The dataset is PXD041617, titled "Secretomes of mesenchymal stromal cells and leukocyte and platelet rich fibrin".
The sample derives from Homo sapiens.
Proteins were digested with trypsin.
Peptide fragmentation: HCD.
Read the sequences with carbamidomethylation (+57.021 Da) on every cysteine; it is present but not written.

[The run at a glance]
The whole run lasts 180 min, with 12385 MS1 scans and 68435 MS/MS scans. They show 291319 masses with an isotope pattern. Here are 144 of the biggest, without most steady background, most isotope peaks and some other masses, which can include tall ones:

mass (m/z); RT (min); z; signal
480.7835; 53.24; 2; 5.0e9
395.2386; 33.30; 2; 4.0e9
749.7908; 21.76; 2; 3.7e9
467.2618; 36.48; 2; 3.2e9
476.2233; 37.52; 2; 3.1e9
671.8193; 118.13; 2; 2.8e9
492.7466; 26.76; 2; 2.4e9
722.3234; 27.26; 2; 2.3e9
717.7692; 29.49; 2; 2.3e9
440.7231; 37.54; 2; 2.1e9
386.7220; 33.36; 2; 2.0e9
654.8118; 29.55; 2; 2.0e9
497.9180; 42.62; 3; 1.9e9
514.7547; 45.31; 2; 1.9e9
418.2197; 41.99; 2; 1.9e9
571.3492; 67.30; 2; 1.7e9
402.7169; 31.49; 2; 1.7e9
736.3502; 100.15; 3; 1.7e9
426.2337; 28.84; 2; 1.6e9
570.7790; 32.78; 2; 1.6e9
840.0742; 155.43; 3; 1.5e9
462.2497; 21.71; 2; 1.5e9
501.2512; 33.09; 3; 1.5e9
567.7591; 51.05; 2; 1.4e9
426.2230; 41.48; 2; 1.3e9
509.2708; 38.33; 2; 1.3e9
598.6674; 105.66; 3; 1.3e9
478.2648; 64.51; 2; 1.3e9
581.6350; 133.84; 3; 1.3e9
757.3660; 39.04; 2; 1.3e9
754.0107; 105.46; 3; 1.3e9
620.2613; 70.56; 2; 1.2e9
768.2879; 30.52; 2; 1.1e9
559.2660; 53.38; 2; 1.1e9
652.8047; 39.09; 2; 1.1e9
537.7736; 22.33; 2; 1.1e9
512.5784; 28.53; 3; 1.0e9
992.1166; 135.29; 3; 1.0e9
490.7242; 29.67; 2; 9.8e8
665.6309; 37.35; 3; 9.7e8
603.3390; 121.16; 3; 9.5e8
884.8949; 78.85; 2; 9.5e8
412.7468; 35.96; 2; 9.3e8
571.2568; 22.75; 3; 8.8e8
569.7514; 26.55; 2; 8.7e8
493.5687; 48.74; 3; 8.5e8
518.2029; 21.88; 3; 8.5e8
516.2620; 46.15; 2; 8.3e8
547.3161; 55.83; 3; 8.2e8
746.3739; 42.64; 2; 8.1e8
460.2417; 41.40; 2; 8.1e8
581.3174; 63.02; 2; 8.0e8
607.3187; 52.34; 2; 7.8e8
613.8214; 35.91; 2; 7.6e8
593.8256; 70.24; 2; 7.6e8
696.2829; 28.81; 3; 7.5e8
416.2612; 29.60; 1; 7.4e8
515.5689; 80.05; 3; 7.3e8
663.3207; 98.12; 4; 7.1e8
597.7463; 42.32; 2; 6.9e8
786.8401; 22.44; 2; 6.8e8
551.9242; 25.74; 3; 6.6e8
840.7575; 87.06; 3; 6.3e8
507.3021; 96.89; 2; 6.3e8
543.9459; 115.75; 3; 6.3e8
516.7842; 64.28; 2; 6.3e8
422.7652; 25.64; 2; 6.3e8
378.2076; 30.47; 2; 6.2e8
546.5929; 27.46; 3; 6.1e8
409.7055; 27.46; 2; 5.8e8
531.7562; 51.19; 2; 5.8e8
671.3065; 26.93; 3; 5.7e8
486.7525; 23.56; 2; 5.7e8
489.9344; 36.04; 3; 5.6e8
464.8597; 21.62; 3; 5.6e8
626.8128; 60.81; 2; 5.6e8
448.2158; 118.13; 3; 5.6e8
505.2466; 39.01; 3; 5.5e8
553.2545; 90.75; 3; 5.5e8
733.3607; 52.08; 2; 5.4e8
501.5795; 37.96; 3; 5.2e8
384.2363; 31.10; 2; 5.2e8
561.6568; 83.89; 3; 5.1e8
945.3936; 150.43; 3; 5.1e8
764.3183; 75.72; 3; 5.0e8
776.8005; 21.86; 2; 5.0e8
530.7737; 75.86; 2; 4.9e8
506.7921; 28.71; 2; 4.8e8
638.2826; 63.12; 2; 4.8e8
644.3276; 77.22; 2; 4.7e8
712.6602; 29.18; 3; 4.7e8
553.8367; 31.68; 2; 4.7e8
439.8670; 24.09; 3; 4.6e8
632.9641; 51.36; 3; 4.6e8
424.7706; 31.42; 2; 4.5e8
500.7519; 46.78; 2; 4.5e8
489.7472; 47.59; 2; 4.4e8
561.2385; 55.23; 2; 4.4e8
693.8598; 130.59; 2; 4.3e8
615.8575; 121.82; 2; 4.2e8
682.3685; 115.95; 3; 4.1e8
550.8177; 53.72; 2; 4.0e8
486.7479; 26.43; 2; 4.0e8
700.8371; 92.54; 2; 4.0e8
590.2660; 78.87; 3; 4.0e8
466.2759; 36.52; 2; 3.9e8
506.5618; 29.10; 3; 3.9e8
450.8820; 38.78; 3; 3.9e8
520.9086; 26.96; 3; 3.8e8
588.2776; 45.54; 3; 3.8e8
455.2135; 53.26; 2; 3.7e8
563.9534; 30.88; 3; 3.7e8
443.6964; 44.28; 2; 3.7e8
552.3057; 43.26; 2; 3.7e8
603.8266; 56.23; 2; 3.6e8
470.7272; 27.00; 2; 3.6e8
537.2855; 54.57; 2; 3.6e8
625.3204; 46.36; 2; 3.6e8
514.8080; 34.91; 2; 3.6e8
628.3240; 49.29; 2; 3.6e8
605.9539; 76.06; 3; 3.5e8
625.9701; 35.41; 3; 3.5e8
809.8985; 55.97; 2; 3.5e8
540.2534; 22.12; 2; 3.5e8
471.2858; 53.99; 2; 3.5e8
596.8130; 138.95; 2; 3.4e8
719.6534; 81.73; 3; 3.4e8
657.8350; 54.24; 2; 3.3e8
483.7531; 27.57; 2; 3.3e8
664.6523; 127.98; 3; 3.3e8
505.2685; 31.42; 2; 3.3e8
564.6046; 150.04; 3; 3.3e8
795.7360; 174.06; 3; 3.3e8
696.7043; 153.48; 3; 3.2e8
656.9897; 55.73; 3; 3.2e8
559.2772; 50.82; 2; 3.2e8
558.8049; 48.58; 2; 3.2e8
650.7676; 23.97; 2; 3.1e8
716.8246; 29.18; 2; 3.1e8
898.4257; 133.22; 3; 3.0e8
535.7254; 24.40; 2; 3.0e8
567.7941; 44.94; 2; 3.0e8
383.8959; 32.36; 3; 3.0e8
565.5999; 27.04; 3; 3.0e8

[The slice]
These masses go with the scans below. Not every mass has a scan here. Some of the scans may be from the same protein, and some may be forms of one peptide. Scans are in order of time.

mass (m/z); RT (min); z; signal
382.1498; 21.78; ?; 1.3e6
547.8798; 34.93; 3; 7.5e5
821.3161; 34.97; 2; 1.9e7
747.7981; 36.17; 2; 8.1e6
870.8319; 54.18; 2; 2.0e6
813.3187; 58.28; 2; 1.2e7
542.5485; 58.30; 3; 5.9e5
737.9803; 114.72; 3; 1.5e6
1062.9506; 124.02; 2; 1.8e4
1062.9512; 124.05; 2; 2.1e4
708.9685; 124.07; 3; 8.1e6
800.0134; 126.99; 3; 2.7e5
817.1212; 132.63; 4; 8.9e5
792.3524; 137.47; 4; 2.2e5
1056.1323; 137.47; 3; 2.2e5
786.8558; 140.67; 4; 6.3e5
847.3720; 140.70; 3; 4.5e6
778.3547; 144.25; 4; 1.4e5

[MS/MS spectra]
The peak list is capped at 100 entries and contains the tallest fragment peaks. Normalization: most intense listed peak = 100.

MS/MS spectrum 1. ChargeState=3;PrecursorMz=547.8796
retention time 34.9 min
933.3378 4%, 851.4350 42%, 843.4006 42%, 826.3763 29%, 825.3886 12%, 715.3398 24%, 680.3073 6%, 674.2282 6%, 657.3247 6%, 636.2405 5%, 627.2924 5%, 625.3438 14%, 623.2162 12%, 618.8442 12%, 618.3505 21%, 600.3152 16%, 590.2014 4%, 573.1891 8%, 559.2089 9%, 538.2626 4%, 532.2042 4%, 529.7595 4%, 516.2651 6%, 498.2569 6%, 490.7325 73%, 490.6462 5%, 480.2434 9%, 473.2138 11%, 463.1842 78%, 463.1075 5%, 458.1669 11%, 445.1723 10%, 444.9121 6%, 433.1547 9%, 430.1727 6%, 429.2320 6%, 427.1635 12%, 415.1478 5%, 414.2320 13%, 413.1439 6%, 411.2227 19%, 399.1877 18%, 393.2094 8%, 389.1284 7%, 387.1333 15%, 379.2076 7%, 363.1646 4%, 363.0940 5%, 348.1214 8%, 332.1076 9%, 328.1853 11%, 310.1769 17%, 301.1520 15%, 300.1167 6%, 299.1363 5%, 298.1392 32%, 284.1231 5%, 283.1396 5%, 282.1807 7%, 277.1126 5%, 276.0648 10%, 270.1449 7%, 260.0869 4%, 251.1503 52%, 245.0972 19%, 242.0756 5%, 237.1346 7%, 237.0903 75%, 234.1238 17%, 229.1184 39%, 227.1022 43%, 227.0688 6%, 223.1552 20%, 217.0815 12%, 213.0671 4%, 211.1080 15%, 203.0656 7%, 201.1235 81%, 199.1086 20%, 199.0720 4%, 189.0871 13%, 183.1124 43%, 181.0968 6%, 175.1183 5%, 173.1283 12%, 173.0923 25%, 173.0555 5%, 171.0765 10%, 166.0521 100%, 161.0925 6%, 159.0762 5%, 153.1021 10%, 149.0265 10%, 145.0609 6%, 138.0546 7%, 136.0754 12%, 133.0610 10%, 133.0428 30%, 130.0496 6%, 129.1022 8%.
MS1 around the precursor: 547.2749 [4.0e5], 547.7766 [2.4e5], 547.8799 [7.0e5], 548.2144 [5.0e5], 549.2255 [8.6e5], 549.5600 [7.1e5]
Peptide matches:
1. EVVTSEDGSDCPEAM[Oxidation] (confidence 99%)
Source protein: Fibrinogen alpha chain (FGA, P02671)
Peak identities: 133.0428 = imm(C(cam)), 166.0521 = y1, 173.0923 = y2-CH4SO, 201.1235 = a2, 211.1080 = b2-H2O, 229.1184 = b2, 237.0903 = y2, 242.0756 = int(DGS-H2O), 260.0869 = int(DGS), 298.1392 = int(PEA), 310.1769 = b3-H2O, 328.1853 = b3, 332.1076 = int(SED), 348.1214 = y3-H2O, 363.0940 = int(SDC), 387.1333 = int(CPE), 389.1284 = int(SEDG), 399.1877 = y4-CH4SO, 411.2227 = b4-H2O, 429.2320 = b4, 433.1547 = int(TSED), 445.1723 = y4-H2O, 458.1669 = int(CPEA), 463.1842 = y4, 498.2569 = b5-H2O, 516.2651 = b5, 623.2162 = y5, 627.2924 = b6-H2O

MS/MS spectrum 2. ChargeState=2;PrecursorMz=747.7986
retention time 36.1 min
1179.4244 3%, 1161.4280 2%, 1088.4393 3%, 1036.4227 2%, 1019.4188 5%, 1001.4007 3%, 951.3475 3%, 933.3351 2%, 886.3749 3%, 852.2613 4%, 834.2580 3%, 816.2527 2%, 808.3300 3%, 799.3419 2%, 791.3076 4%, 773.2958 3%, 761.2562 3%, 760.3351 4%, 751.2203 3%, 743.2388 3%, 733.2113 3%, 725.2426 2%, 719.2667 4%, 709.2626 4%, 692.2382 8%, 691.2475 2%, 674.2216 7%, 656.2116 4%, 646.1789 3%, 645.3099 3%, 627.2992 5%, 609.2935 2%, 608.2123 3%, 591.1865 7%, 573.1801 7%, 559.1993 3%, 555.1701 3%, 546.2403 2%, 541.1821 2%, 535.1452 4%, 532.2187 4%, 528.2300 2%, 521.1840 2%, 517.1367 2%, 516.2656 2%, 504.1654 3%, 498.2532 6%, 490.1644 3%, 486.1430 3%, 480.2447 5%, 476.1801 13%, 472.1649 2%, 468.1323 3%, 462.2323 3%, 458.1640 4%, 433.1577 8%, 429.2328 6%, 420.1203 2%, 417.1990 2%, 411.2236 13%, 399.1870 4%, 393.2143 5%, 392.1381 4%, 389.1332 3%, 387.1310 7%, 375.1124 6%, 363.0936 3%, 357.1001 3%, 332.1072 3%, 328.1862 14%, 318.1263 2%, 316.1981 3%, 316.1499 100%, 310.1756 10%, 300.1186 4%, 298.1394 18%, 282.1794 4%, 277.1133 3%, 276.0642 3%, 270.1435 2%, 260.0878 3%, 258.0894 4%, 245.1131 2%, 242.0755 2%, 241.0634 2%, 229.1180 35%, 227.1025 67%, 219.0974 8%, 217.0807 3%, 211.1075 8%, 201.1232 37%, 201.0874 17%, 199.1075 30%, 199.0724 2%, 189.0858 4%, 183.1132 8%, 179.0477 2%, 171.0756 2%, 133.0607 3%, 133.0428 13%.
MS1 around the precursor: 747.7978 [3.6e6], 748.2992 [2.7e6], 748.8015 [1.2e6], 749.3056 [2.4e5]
Against scan 1, this peptide measures about 147.03 Da lighter. Recurring here: that scan's b2, b3, b4 and b5. Moved by the same mass: scan 1's y4 to 316.1499 (y3 here), y5 to 476.1801 (y4 here).
Peptide matches:
1. EVVTSEDGSDCPEA (confidence 99%)
Source protein: Fibrinogen alpha chain (FGA, P02671)
Peak identities: 133.0428 = imm(C(cam)), 171.0756 = int(TS-H2O), 189.0858 = int(TS), 199.0724 = int(SE-H2O), 199.1075 = int(PE-CO), 201.0874 = y2-H2O, 201.1232 = a2, 211.1075 = b2-H2O, 217.0807 = int(SE), 219.0974 = y2, 227.1025 = int(PE), 229.1180 = b2, 242.0755 = int(DGS-H2O), 258.0894 = int(CP), 260.0878 = int(DGS), 276.0642 = int(DC), 298.1394 = y3-H2O, 310.1756 = b3-H2O, 316.1499 = y3, 328.1862 = b3, 332.1072 = int(SED), 363.0936 = int(SDC), 375.1124 = int(DGSD), 387.1310 = int(CPE), 411.2236 = b4-H2O, 417.1990 = int(VTSE), 420.1203 = int(GSDC), 429.2328 = b4, 433.1577 = int(TSED), 476.1801 = y4, 498.2532 = b5-H2O, 516.2656 = b5, 627.2992 = b6-H2O, 645.3099 = b6, 760.3351 = b7, 799.3419 = b8-H2O, 886.3749 = b9-H2O, 1001.4007 = b10-H2O, 1019.4188 = b10, 1161.4280 = b11-H2O

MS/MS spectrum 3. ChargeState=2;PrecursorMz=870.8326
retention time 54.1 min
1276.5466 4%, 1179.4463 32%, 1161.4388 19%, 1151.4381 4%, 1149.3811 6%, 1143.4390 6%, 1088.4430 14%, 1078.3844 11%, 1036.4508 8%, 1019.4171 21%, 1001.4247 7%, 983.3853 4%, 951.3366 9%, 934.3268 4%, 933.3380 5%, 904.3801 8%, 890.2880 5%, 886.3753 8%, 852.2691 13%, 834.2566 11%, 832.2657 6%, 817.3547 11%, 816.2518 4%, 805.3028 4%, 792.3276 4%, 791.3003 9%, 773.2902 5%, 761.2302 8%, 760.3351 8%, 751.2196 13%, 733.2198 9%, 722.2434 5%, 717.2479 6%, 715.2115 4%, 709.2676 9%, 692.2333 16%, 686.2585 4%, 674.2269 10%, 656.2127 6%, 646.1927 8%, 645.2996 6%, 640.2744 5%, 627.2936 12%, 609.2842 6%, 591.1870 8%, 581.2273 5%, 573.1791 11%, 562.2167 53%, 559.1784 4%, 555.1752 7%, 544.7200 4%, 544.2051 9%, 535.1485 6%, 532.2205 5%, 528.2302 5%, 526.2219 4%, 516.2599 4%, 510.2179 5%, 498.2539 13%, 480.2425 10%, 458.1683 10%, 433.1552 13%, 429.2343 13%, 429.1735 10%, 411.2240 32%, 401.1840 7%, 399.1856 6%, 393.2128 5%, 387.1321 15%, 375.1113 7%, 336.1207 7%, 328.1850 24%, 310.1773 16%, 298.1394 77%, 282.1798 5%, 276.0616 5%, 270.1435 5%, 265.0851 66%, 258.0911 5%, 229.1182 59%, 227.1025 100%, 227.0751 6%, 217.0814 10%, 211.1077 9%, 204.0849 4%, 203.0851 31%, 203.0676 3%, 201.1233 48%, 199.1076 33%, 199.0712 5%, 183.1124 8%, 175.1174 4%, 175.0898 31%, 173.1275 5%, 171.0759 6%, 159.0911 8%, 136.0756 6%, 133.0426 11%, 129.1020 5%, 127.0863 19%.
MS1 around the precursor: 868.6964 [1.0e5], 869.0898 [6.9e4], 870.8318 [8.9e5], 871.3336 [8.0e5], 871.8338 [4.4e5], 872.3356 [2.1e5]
Compared with scan 2, the neutral mass is about 246.07 Da heavier. The peaks in common include that scan's b2, b3, b4, b5, b6, b7 and b10. Shifted by that mass: that scan's y3 to 562.2167 (y5 here), y4 to 722.2434 (y6 here).
Peptide matches:
1. EVVTSEDGSDCPEAMD (confidence 99%)
Source protein: Fibrinogen alpha chain (FGA, P02671)
Peak identities: 133.0426 = imm(C(cam)), 201.1233 = a2, 211.1077 = b2-H2O, 229.1182 = b2, 265.0851 = y2, 298.1394 = int(PEA), 310.1773 = b3-H2O, 328.1850 = b3, 336.1207 = y3, 375.1113 = int(DGSD), 387.1321 = int(CPE), 411.2240 = b4-H2O, 429.2343 = b4, 433.1552 = int(TSED), 458.1683 = int(CPEA), 498.2539 = b5-H2O, 516.2599 = b5, 544.2051 = y5-H2O, 562.2167 = y5, 627.2936 = b6-H2O, 645.2996 = b6, 722.2434 = y6, 760.3351 = b7, 817.3547 = b8, 886.3753 = b9-H2O, 904.3801 = b9, 1019.4171 = b10, 1161.4388 = b11-H2O, 1179.4463 = b11

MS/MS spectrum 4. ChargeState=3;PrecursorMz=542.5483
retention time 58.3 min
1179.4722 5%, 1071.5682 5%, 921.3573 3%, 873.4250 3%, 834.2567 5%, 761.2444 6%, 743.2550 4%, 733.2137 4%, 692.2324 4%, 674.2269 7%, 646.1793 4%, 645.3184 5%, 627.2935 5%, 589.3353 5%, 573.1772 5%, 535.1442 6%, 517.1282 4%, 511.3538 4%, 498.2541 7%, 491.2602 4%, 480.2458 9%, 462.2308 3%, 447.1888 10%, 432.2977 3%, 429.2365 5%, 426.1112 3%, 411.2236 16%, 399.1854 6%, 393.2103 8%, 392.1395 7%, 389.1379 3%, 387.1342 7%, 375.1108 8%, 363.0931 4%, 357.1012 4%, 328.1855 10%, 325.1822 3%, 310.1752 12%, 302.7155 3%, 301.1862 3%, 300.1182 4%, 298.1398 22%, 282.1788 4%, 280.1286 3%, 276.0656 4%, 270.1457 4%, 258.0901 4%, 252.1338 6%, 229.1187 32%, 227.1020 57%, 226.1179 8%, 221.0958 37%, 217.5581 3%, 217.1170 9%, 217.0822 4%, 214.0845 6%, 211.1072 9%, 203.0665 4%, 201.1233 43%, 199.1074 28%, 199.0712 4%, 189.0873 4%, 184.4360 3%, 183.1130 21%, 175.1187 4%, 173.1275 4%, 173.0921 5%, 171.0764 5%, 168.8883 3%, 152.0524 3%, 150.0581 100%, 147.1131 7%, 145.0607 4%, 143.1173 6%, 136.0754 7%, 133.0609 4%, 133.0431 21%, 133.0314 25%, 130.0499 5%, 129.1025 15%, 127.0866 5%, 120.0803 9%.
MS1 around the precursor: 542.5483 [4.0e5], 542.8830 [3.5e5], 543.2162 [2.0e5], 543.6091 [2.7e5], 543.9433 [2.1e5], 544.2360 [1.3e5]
Against scan 1, this peptide measures about 15.99 Da lighter. Recurring here: that scan's b2, b3 and b4. Shifted by that mass: scan 1's y1 to 150.0581, y2 to 221.0958, y4 to 447.1888.
Peptide matches:
1. EVVTSEDGSDCPEAM (confidence 99%)
Source protein: Fibrinogen alpha chain (FGA, P02671)
Peak identities: 133.0431 = imm(C(cam)), 150.0581 = y1, 201.1233 = a2, 211.1072 = b2-H2O, 221.0958 = y2, 229.1187 = b2, 280.1286 = int(PEA-H2O), 298.1398 = int(PEA), 310.1752 = b3-H2O, 328.1855 = b3, 387.1342 = int(CPE), 411.2236 = b4-H2O, 429.2365 = b4, 447.1888 = y4, 498.2541 = b5-H2O, 627.2935 = b6-H2O, 645.3184 = b6

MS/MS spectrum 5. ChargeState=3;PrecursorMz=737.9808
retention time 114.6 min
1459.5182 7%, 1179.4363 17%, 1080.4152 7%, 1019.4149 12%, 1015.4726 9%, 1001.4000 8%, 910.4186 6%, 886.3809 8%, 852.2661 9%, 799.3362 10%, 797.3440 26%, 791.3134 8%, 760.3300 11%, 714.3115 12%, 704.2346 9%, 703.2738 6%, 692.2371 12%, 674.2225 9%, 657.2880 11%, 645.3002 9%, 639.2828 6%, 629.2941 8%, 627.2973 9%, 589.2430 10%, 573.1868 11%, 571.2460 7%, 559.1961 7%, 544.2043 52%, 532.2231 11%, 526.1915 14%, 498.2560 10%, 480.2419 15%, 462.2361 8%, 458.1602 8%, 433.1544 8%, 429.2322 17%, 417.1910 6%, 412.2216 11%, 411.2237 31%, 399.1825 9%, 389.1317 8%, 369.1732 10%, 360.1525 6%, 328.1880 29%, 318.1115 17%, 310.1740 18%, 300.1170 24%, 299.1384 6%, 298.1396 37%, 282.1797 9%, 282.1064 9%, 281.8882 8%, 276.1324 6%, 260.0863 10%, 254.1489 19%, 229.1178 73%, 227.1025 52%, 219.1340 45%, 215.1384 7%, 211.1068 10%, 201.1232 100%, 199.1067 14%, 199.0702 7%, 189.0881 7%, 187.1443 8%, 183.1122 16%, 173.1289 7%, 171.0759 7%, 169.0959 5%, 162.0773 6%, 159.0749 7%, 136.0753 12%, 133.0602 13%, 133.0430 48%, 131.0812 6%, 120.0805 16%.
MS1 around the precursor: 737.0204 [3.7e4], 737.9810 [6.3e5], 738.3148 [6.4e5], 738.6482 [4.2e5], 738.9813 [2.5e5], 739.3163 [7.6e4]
Compared with scan 3, this peptide measures about 471.27 Da heavier. Shared peaks include scan 3's b2, b3, b4, b6, b7, b10 and b11.
Peptide matches:
1. EVVTSEDGSDCPEAMDLGTLS (confidence 90%)
Source protein: Fibrinogen alpha chain (FGA, P02671)
Peak identities: 133.0430 = imm(C(cam)), 201.1232 = a2, 211.1068 = b2-H2O, 219.1340 = y2, 229.1178 = b2, 260.0863 = int(DGS), 298.1396 = int(PEA), 310.1740 = b3-H2O, 318.1115 = int(AMD), 328.1880 = b3, 389.1317 = int(SEDG), 411.2237 = b4-H2O, 429.2322 = b4, 433.1544 = int(TSED), 498.2560 = b5-H2O, 544.2043 = int(PEAMD), 627.2973 = b6-H2O, 645.3002 = b6, 657.2880 = int(PEAMDL), 760.3300 = b7, 799.3362 = b8-H2O, 886.3809 = b9-H2O, 1001.4000 = b10-H2O, 1015.4726 = y10-H2O, 1019.4149 = b10, 1179.4363 = b11

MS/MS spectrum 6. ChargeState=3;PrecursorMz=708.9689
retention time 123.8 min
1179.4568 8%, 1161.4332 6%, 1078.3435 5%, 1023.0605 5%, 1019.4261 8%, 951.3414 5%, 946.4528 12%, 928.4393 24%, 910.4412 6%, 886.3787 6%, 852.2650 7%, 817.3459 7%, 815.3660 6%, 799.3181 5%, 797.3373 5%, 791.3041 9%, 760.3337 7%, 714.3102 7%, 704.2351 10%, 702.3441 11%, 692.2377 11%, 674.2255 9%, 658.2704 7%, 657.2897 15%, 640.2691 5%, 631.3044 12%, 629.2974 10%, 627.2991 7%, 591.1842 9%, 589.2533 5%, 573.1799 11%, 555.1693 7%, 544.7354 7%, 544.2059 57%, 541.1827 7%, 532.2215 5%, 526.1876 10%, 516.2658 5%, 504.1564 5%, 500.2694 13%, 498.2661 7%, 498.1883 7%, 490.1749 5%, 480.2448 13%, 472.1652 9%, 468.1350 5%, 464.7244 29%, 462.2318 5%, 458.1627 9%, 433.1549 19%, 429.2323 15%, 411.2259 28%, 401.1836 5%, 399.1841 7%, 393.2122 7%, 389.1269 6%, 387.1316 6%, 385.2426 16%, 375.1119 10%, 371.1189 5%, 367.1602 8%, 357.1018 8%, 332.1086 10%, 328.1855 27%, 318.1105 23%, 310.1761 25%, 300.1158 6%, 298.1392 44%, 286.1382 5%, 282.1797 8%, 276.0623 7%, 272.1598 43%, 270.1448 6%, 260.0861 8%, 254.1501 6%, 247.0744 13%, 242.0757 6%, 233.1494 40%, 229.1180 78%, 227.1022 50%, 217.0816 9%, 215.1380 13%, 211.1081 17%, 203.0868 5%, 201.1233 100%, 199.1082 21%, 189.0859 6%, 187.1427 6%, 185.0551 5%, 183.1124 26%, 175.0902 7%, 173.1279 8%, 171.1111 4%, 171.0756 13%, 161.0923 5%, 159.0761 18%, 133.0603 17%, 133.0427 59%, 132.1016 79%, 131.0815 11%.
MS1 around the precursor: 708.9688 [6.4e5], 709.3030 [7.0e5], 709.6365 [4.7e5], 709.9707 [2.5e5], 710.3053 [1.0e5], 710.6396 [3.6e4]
Compared with scan 5, this peptide measures about 87.04 Da lighter. Recurring here: scan 5's b2, b3, b4 and b7. Moved by the same mass: scan 5's y2 to 132.1016 (y1 here).
Peptide matches:
1. EVVTSEDGSDCPEAMDLGTL (confidence 99%)
Source protein: Fibrinogen alpha chain (FGA, P02671)
Peak identities: 131.0815 = int(GT-CO), 132.1016 = y1, 133.0427 = imm(C(cam)), 159.0761 = int(GT), 161.0923 = int(TS-CO), 171.0756 = int(TS-H2O), 171.1111 = int(LG), 189.0859 = int(TS), 199.1082 = int(PE-CO), 201.1233 = a2, 211.1081 = b2-H2O, 215.1380 = y2-H2O, 217.0816 = int(SE), 227.1022 = int(PE), 229.1180 = b2, 233.1494 = y2, 242.0757 = int(DGS-H2O), 247.0744 = int(MD), 260.0861 = int(DGS), 272.1598 = y3-H2O, 276.0623 = int(DC), 286.1382 = int(DLG), 298.1392 = int(PEA), 310.1761 = b3-H2O, 318.1105 = int(AMD), 328.1855 = b3, 332.1086 = int(SED), 375.1119 = int(DGSD), 385.2426 = y4-H2O, 387.1316 = int(CPE), 389.1269 = int(SEDG), 411.2259 = b4-H2O, 429.2323 = b4, 433.1549 = int(TSED), 500.2694 = y5-H2O, 516.2658 = b5, 544.2059 = int(PEAMD), 627.2991 = b6-H2O, 631.3044 = y6-H2O, 657.2897 = int(PEAMDL), 702.3441 = y7-H2O, 760.3337 = b7, 886.3787 = b9-H2O, 928.4393 = y9-H2O, 946.4528 = y9, 1161.4332 = b11-H2O

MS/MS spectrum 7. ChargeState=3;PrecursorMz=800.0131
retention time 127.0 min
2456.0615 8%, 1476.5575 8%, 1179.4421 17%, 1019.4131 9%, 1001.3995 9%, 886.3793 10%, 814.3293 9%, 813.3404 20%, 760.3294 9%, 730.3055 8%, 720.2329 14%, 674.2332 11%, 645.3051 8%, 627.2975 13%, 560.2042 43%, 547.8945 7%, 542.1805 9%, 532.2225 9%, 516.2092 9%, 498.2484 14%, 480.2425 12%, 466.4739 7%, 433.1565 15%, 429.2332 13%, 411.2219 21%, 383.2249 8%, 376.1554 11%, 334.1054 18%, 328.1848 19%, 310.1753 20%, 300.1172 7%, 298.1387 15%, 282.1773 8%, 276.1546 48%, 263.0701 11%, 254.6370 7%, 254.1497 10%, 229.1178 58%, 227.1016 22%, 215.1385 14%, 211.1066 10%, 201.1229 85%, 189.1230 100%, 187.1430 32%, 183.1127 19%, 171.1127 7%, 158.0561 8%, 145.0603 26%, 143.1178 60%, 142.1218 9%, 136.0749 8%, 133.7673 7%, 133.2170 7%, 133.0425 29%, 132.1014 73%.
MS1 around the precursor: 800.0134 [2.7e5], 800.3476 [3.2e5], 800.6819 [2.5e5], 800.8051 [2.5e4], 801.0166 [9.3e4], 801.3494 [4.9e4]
Against scan 1, this peptide measures about 756.40 Da heavier. Shared peaks include that scan's b2, b3 and b4.
Peptide matches:
1. EVVTSEDGSDCPEAM[Oxidation]DLGTLSGI (confidence 95%)
Source protein: Fibrinogen alpha chain (FGA, P02671)
Peak identities: 132.1014 = y1, 133.0425 = imm(C(cam)), 145.0603 = int(GS), 171.1127 = y2-H2O, 187.1430 = int(TL-CO), 189.1230 = y2, 201.1229 = a2, 211.1066 = b2-H2O, 215.1385 = int(TL), 227.1016 = int(PE), 229.1178 = b2, 263.0701 = int(M[Oxidation]D), 276.1546 = y3, 298.1387 = int(PEA), 310.1753 = b3-H2O, 328.1848 = b3, 334.1054 = int(AM[Oxidation]D), 376.1554 = int(M[Oxidation]DL), 411.2219 = b4-H2O, 429.2332 = b4, 433.1565 = int(TSED), 560.2042 = int(PEAM[Oxidation]D), 627.2975 = b6-H2O, 645.3051 = b6, 760.3294 = b7, 886.3793 = b9-H2O, 1001.3995 = b10-H2O, 1019.4131 = b10, 1179.4421 = b11

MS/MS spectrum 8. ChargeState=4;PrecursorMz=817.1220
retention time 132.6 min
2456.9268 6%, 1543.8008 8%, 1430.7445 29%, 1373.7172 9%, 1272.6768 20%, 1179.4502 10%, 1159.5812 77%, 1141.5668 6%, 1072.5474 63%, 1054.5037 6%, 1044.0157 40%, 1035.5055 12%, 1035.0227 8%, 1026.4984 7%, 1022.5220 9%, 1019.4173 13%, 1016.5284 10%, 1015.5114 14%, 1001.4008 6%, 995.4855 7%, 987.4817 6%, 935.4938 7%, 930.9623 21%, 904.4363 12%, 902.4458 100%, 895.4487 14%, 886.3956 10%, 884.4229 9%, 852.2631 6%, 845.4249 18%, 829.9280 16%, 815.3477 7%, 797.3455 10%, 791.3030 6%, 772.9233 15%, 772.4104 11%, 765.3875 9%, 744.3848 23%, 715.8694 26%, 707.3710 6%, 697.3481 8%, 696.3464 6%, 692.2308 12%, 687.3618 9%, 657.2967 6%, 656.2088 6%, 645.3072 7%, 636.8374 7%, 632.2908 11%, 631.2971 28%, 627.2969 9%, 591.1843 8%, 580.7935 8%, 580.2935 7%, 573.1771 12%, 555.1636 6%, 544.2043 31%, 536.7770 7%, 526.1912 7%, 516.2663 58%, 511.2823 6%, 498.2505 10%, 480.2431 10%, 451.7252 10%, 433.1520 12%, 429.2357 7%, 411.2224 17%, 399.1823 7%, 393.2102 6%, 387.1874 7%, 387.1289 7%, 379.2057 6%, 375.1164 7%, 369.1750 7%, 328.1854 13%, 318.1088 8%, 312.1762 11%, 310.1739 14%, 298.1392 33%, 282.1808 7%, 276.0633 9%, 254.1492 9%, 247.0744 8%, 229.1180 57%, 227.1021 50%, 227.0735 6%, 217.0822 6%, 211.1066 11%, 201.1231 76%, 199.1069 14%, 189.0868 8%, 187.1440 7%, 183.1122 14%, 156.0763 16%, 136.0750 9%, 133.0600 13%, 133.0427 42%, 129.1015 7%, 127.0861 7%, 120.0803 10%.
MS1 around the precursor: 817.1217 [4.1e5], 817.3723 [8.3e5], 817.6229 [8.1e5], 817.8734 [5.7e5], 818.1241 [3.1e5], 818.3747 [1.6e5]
Relative to scan 5, the neutral mass is about 1053.54 Da heavier. Recurring here: scan 5's b2, b3, b4, b6, b10 and b11. Shifted by that mass: scan 5's y2 to 1272.6768 (y12 here).
Peptide matches:
1. EVVTSEDGSDCPEAMDLGTLSGIGTLDGFRH (confidence 99%)
Source protein: Fibrinogen alpha chain (FGA, P02671)
Peak identities: 120.0803 = imm(F), 133.0427 = imm(C(cam)), 156.0763 = y1, 189.0868 = int(TS), 199.1069 = int(PE-CO), 201.1231 = a2, 211.1066 = y5³⁺, 217.0822 = int(SE), 227.1021 = int(PE), 229.1180 = b2, 247.0744 = int(MD), 276.0633 = int(DC), 298.1392 = int(PEA), 310.1739 = b3-H2O, 312.1762 = y2, 318.1088 = int(AMD), 328.1854 = b3, 375.1164 = int(DGSD), 387.1874 = int(DLGT), 411.2224 = b4-H2O, 429.2357 = b4, 451.7252 = y8²⁺, 498.2505 = b5-H2O, 516.2663 = b5, 536.7770 = y10²⁺, 544.2043 = int(PEAMD), 580.2935 = y11²⁺, 580.7935 = y11²⁺ isotope, 627.2969 = b6-H2O, 631.2971 = y5, 636.8374 = y12²⁺, 645.3072 = b6, 687.3618 = y13²⁺, 696.3464 = y20³⁺, 707.3710 = y14-NH3²⁺, 715.8694 = y14²⁺, 744.3848 = y6, 772.4104 = y15²⁺, 829.9280 = y16²⁺, 845.4249 = y7, 884.4229 = y8-H2O, 895.4487 = y17²⁺, 902.4458 = y8, 930.9623 = y18²⁺, 995.4855 = y19²⁺, 1001.4008 = b10-H2O, 1019.4173 = b10, 1035.0227 = y20-H2O²⁺, 1035.5055 = y20-NH3²⁺, 1044.0157 = y20²⁺, 1072.5474 = y10, 1141.5668 = y11-H2O, 1159.5812 = y11, 1179.4502 = b11, 1272.6768 = y12, 1373.7172 = y13, 1430.7445 = y14, 1543.8008 = y15

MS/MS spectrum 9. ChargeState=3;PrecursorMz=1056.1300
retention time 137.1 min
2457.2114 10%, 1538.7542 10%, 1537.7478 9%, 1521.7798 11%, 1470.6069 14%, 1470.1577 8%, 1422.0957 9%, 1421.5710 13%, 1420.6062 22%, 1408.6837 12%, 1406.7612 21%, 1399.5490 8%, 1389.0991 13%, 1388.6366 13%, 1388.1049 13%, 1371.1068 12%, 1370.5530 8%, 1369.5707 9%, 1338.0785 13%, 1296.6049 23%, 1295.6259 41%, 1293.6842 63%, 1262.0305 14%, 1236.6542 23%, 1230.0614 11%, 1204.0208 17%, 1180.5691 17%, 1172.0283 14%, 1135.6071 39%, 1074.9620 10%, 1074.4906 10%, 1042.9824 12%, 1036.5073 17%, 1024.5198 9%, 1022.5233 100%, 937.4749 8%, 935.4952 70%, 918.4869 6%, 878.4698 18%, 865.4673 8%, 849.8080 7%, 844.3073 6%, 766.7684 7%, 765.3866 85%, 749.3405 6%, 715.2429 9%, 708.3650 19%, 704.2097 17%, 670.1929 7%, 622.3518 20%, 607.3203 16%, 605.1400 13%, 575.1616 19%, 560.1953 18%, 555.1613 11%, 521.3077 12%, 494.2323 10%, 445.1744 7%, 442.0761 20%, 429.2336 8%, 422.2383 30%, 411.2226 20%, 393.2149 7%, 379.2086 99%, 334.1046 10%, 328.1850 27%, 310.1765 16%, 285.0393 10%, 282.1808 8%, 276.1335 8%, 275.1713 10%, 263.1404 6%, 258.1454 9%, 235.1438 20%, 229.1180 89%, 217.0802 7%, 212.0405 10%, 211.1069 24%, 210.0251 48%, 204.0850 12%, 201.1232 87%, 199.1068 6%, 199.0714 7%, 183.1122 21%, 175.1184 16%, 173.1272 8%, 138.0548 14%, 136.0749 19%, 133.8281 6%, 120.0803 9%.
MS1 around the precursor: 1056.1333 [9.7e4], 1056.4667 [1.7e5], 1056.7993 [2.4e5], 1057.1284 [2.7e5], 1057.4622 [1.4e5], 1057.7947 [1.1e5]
Compared with scan 7, the neutral mass is about 768.35 Da heavier. Recurring here: that scan's b2, b3 and b4.
Peptide matches:
1. EVVTSEDGSDCPEAM[Oxidation]DLGTLSGIGTLDGFR with a sodium ion in place of a proton (+21.982 Da) (unlocalised) (confidence 85%)
2. EVVTSEDGSDCP[Oxidation]EAMDLGTLSGIGTLDGFR with a sodium ion in place of a proton (+21.982 Da); the site is not settled (confidence 5%)
These differ only in where the modification sits.
Source protein: Fibrinogen alpha chain (FGA, P02671)
Peak identities, taking the likeliest candidate: 120.0803 = imm(F), 175.1184 = y1, 199.0714 = int(SE-H2O), 201.1232 = a2, 211.1069 = b2-H2O, 217.0802 = int(SE), 229.1180 = b2, 258.1454 = int(LSG), 310.1765 = b3-H2O, 328.1850 = b3, 334.1046 = int(AM[Oxidation]D), 379.2086 = y3, 411.2226 = b4-H2O, 429.2336 = b4, 494.2323 = y4, 607.3203 = y5, 708.3650 = y6, 765.3866 = y7, 878.4698 = y8, 935.4952 = y9, 1022.5233 = y10, 1074.4906 = y20²⁺, 1135.6071 = y11, 1172.0283 = y23-CH4SO²⁺, 1204.0208 = y23²⁺, 1236.6542 = y12, 1293.6842 = y13, 1369.5707 = y26²⁺, 1406.7612 = y14, 1521.7798 = y15

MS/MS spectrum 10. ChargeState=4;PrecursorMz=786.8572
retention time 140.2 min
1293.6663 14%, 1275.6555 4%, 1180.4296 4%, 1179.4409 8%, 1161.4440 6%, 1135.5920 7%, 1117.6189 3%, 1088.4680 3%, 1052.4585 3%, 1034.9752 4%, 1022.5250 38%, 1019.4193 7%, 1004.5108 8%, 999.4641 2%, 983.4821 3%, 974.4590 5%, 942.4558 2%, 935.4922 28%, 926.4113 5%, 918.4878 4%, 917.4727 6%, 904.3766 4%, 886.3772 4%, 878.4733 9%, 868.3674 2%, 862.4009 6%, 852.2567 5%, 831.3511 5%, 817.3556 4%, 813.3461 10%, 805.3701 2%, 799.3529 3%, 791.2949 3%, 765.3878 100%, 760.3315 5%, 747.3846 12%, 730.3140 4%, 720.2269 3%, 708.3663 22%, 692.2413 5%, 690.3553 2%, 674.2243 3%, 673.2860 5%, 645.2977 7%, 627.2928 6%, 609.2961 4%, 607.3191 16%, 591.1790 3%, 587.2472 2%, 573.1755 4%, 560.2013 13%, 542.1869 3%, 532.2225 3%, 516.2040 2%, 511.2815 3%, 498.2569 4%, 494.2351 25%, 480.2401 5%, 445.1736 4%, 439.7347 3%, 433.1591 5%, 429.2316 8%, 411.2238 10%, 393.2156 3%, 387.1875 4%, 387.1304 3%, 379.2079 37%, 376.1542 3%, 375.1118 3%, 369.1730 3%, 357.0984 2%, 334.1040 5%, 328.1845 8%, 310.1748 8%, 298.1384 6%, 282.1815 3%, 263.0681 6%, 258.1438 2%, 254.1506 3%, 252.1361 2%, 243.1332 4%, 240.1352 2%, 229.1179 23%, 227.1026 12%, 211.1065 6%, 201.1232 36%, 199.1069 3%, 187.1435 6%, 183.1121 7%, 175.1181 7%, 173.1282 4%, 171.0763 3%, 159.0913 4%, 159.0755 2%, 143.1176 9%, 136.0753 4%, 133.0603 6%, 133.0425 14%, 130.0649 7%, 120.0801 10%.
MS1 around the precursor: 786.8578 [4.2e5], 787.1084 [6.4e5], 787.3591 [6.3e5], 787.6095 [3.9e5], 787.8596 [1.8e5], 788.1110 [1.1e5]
Against scan 9, the neutral mass is about 21.97 Da lighter. Recurring here: scan 9's y5, y6, y7, y8, y9, y10, y11 and y13.
Peptide matches:
1. EVVTSEDGSDCPEAM[Oxidation]DLGTLSGIGTLDGFR (confidence 99%)
Source protein: Fibrinogen alpha chain (FGA, P02671)
Peak identities: 120.0801 = imm(F), 133.0425 = imm(C(cam)), 159.0755 = int(GT), 175.1181 = y1, 199.1069 = int(PE-CO), 201.1232 = a2, 211.1065 = b2-H2O, 227.1026 = int(PE), 229.1179 = b2, 240.1352 = int(LSG-H2O), 258.1438 = int(LSG), 263.0681 = int(M[Oxidation]D), 298.1384 = int(PEA), 310.1748 = b3-H2O, 328.1845 = b3, 334.1040 = int(AM[Oxidation]D), 375.1118 = int(DGSD), 376.1542 = int(M[Oxidation]DL), 379.2079 = y3, 387.1304 = int(CPE), 387.1875 = int(DLGT), 411.2238 = b4-H2O, 429.2316 = b4, 439.7347 = y8²⁺, 445.1736 = int(PEAM[Oxidation]), 494.2351 = y4, 498.2569 = b5-H2O, 560.2013 = int(PEAM[Oxidation]D), 607.3191 = y5, 627.2928 = b6-H2O, 645.2977 = b6, 673.2860 = int(PEAM[Oxidation]DL), 690.3553 = y6-H2O, 708.3663 = y6, 747.3846 = y7-H2O, 760.3315 = b7, 765.3878 = y7, 799.3529 = b8-H2O, 817.3556 = b8, 878.4733 = y8, 886.3772 = b9-H2O, 904.3766 = b9, 917.4727 = y9-H2O, 935.4922 = y9, 974.4590 = y19-H2O²⁺, 983.4821 = y19²⁺, 1004.5108 = y10-H2O, 1019.4193 = b10, 1022.5250 = y10, 1135.5920 = y11, 1161.4440 = b11-H2O, 1179.4409 = b11, 1275.6555 = y13-H2O, 1293.6663 = y13

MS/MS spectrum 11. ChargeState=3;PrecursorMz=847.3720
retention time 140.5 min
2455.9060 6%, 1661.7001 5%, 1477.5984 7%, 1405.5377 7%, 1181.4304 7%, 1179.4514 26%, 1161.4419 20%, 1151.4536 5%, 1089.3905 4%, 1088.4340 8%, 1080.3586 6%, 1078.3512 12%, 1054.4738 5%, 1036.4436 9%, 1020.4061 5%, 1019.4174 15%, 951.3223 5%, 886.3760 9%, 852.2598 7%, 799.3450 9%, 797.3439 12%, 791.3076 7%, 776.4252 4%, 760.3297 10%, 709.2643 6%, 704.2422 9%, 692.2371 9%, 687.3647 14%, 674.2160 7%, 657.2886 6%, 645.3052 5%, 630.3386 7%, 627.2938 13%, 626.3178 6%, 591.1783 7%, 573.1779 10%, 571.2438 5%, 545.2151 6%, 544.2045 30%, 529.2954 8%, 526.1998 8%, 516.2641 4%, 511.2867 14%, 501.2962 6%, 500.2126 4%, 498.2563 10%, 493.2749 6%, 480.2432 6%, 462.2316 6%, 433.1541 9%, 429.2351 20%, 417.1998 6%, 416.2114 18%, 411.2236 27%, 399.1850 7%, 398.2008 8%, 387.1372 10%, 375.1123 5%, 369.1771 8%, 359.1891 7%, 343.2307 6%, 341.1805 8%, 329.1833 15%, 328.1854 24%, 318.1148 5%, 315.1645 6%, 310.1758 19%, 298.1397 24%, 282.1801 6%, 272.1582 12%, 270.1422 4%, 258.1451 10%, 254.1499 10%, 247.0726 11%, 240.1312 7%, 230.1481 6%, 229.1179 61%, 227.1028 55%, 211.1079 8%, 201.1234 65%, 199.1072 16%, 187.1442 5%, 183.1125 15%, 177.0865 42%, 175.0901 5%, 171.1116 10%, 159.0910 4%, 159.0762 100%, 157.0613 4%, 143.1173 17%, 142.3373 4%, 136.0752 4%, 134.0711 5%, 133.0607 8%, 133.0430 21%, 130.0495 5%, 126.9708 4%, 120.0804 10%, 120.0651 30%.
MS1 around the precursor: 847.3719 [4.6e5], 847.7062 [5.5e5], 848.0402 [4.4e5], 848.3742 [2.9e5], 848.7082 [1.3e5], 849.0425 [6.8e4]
Relative to scan 5, this peptide measures about 328.17 Da heavier. Recurring here: that scan's b2, b3, b4, b6, b7, b10 and b11.
Peptide matches:
1. EVVTSEDGSDCPEAMDLGTLSGIGT (confidence 90%)
Source protein: Fibrinogen alpha chain (FGA, P02671)
Peak identities: 120.0651 = y1, 133.0430 = imm(C(cam)), 143.1173 = int(LG-CO), 159.0762 = y2-H2O, 171.1116 = int(LG), 177.0865 = y2, 199.1072 = int(PE-CO), 201.1234 = a2, 211.1079 = b2-H2O, 227.1028 = int(PE), 229.1179 = b2, 240.1312 = int(LSG-H2O), 247.0726 = int(MD), 258.1451 = int(LSG), 272.1582 = y3-H2O, 298.1397 = int(PEA), 310.1758 = b3-H2O, 315.1645 = int(SGIG), 328.1854 = b3, 329.1833 = y4-H2O, 359.1891 = int(GTLS), 375.1123 = int(DGSD), 411.2236 = b4-H2O, 416.2114 = y5-H2O, 417.1998 = int(VTSE), 429.2351 = b4, 433.1541 = int(TSED), 498.2563 = b5-H2O, 516.2641 = b5, 529.2954 = y6-H2O, 544.2045 = int(PEAMD), 627.2938 = b6-H2O, 630.3386 = y7-H2O, 645.3052 = b6, 657.2886 = int(PEAMDL), 687.3647 = y8-H2O, 760.3297 = b7, 799.3450 = b8-H2O, 886.3760 = b9-H2O, 1019.4174 = b10, 1151.4536 = a11, 1161.4419 = b11-H2O, 1179.4514 = b11, 1405.5377 = b13

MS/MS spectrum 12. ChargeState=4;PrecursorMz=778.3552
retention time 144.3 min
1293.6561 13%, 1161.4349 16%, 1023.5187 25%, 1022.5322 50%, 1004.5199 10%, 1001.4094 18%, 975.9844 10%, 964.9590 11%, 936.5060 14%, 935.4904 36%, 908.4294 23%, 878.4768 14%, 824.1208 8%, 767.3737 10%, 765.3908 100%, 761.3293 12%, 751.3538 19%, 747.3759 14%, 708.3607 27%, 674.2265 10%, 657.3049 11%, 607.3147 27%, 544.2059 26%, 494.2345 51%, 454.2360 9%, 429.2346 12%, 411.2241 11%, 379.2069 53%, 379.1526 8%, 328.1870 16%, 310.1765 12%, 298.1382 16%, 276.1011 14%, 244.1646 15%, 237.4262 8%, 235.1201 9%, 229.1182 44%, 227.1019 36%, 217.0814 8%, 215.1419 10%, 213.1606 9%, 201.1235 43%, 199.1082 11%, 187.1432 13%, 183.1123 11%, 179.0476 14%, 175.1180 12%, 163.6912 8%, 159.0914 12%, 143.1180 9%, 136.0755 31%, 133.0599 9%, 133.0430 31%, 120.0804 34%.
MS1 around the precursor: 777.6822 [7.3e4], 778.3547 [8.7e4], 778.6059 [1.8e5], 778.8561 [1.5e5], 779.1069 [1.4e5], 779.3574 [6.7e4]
Peptide matches: unknown

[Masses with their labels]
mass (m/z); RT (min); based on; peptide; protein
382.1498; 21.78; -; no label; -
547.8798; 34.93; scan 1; EVVTSEDGSDCPEAM[Oxidation]; FGA
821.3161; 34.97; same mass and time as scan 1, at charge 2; EVVTSEDGSDCPEAM[Oxidation]; FGA
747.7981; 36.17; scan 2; EVVTSEDGSDCPEA; FGA
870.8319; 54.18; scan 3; EVVTSEDGSDCPEAMD; FGA
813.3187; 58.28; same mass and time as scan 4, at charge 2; EVVTSEDGSDCPEAM; FGA
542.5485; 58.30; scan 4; EVVTSEDGSDCPEAM; FGA
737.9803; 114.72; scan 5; EVVTSEDGSDCPEAMDLGTLS; FGA
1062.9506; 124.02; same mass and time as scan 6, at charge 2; EVVTSEDGSDCPEAMDLGTL; FGA
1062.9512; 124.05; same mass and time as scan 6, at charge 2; EVVTSEDGSDCPEAMDLGTL; FGA
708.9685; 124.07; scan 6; EVVTSEDGSDCPEAMDLGTL; FGA
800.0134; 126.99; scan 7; EVVTSEDGSDCPEAM[Oxidation]DLGTLSGI; FGA
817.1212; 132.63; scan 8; EVVTSEDGSDCPEAMDLGTLSGIGTLDGFRH; FGA
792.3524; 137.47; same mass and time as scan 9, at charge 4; EVVTSEDGSDCPEAM[Oxidation]DLGTLSGIGTLDGFR + a sodium ion in place of a proton (+21.982 Da) (site open) (site uncertain); FGA
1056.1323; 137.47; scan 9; EVVTSEDGSDCPEAM[Oxidation]DLGTLSGIGTLDGFR with a sodium ion in place of a proton (+21.982 Da); the site is not settled (site uncertain); FGA
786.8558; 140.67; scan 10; EVVTSEDGSDCPEAM[Oxidation]DLGTLSGIGTLDGFR; FGA
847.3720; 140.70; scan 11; EVVTSEDGSDCPEAMDLGTLSGIGT; FGA
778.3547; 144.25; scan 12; no label; -

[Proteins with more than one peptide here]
- Scans 1, 2, 3, 4, 5, 6, 7, 8, 9, 10 and 11: 9 peptides of Fibrinogen alpha chain (FGA, P02671). These scans cover residues 481-511 of its 866 residues.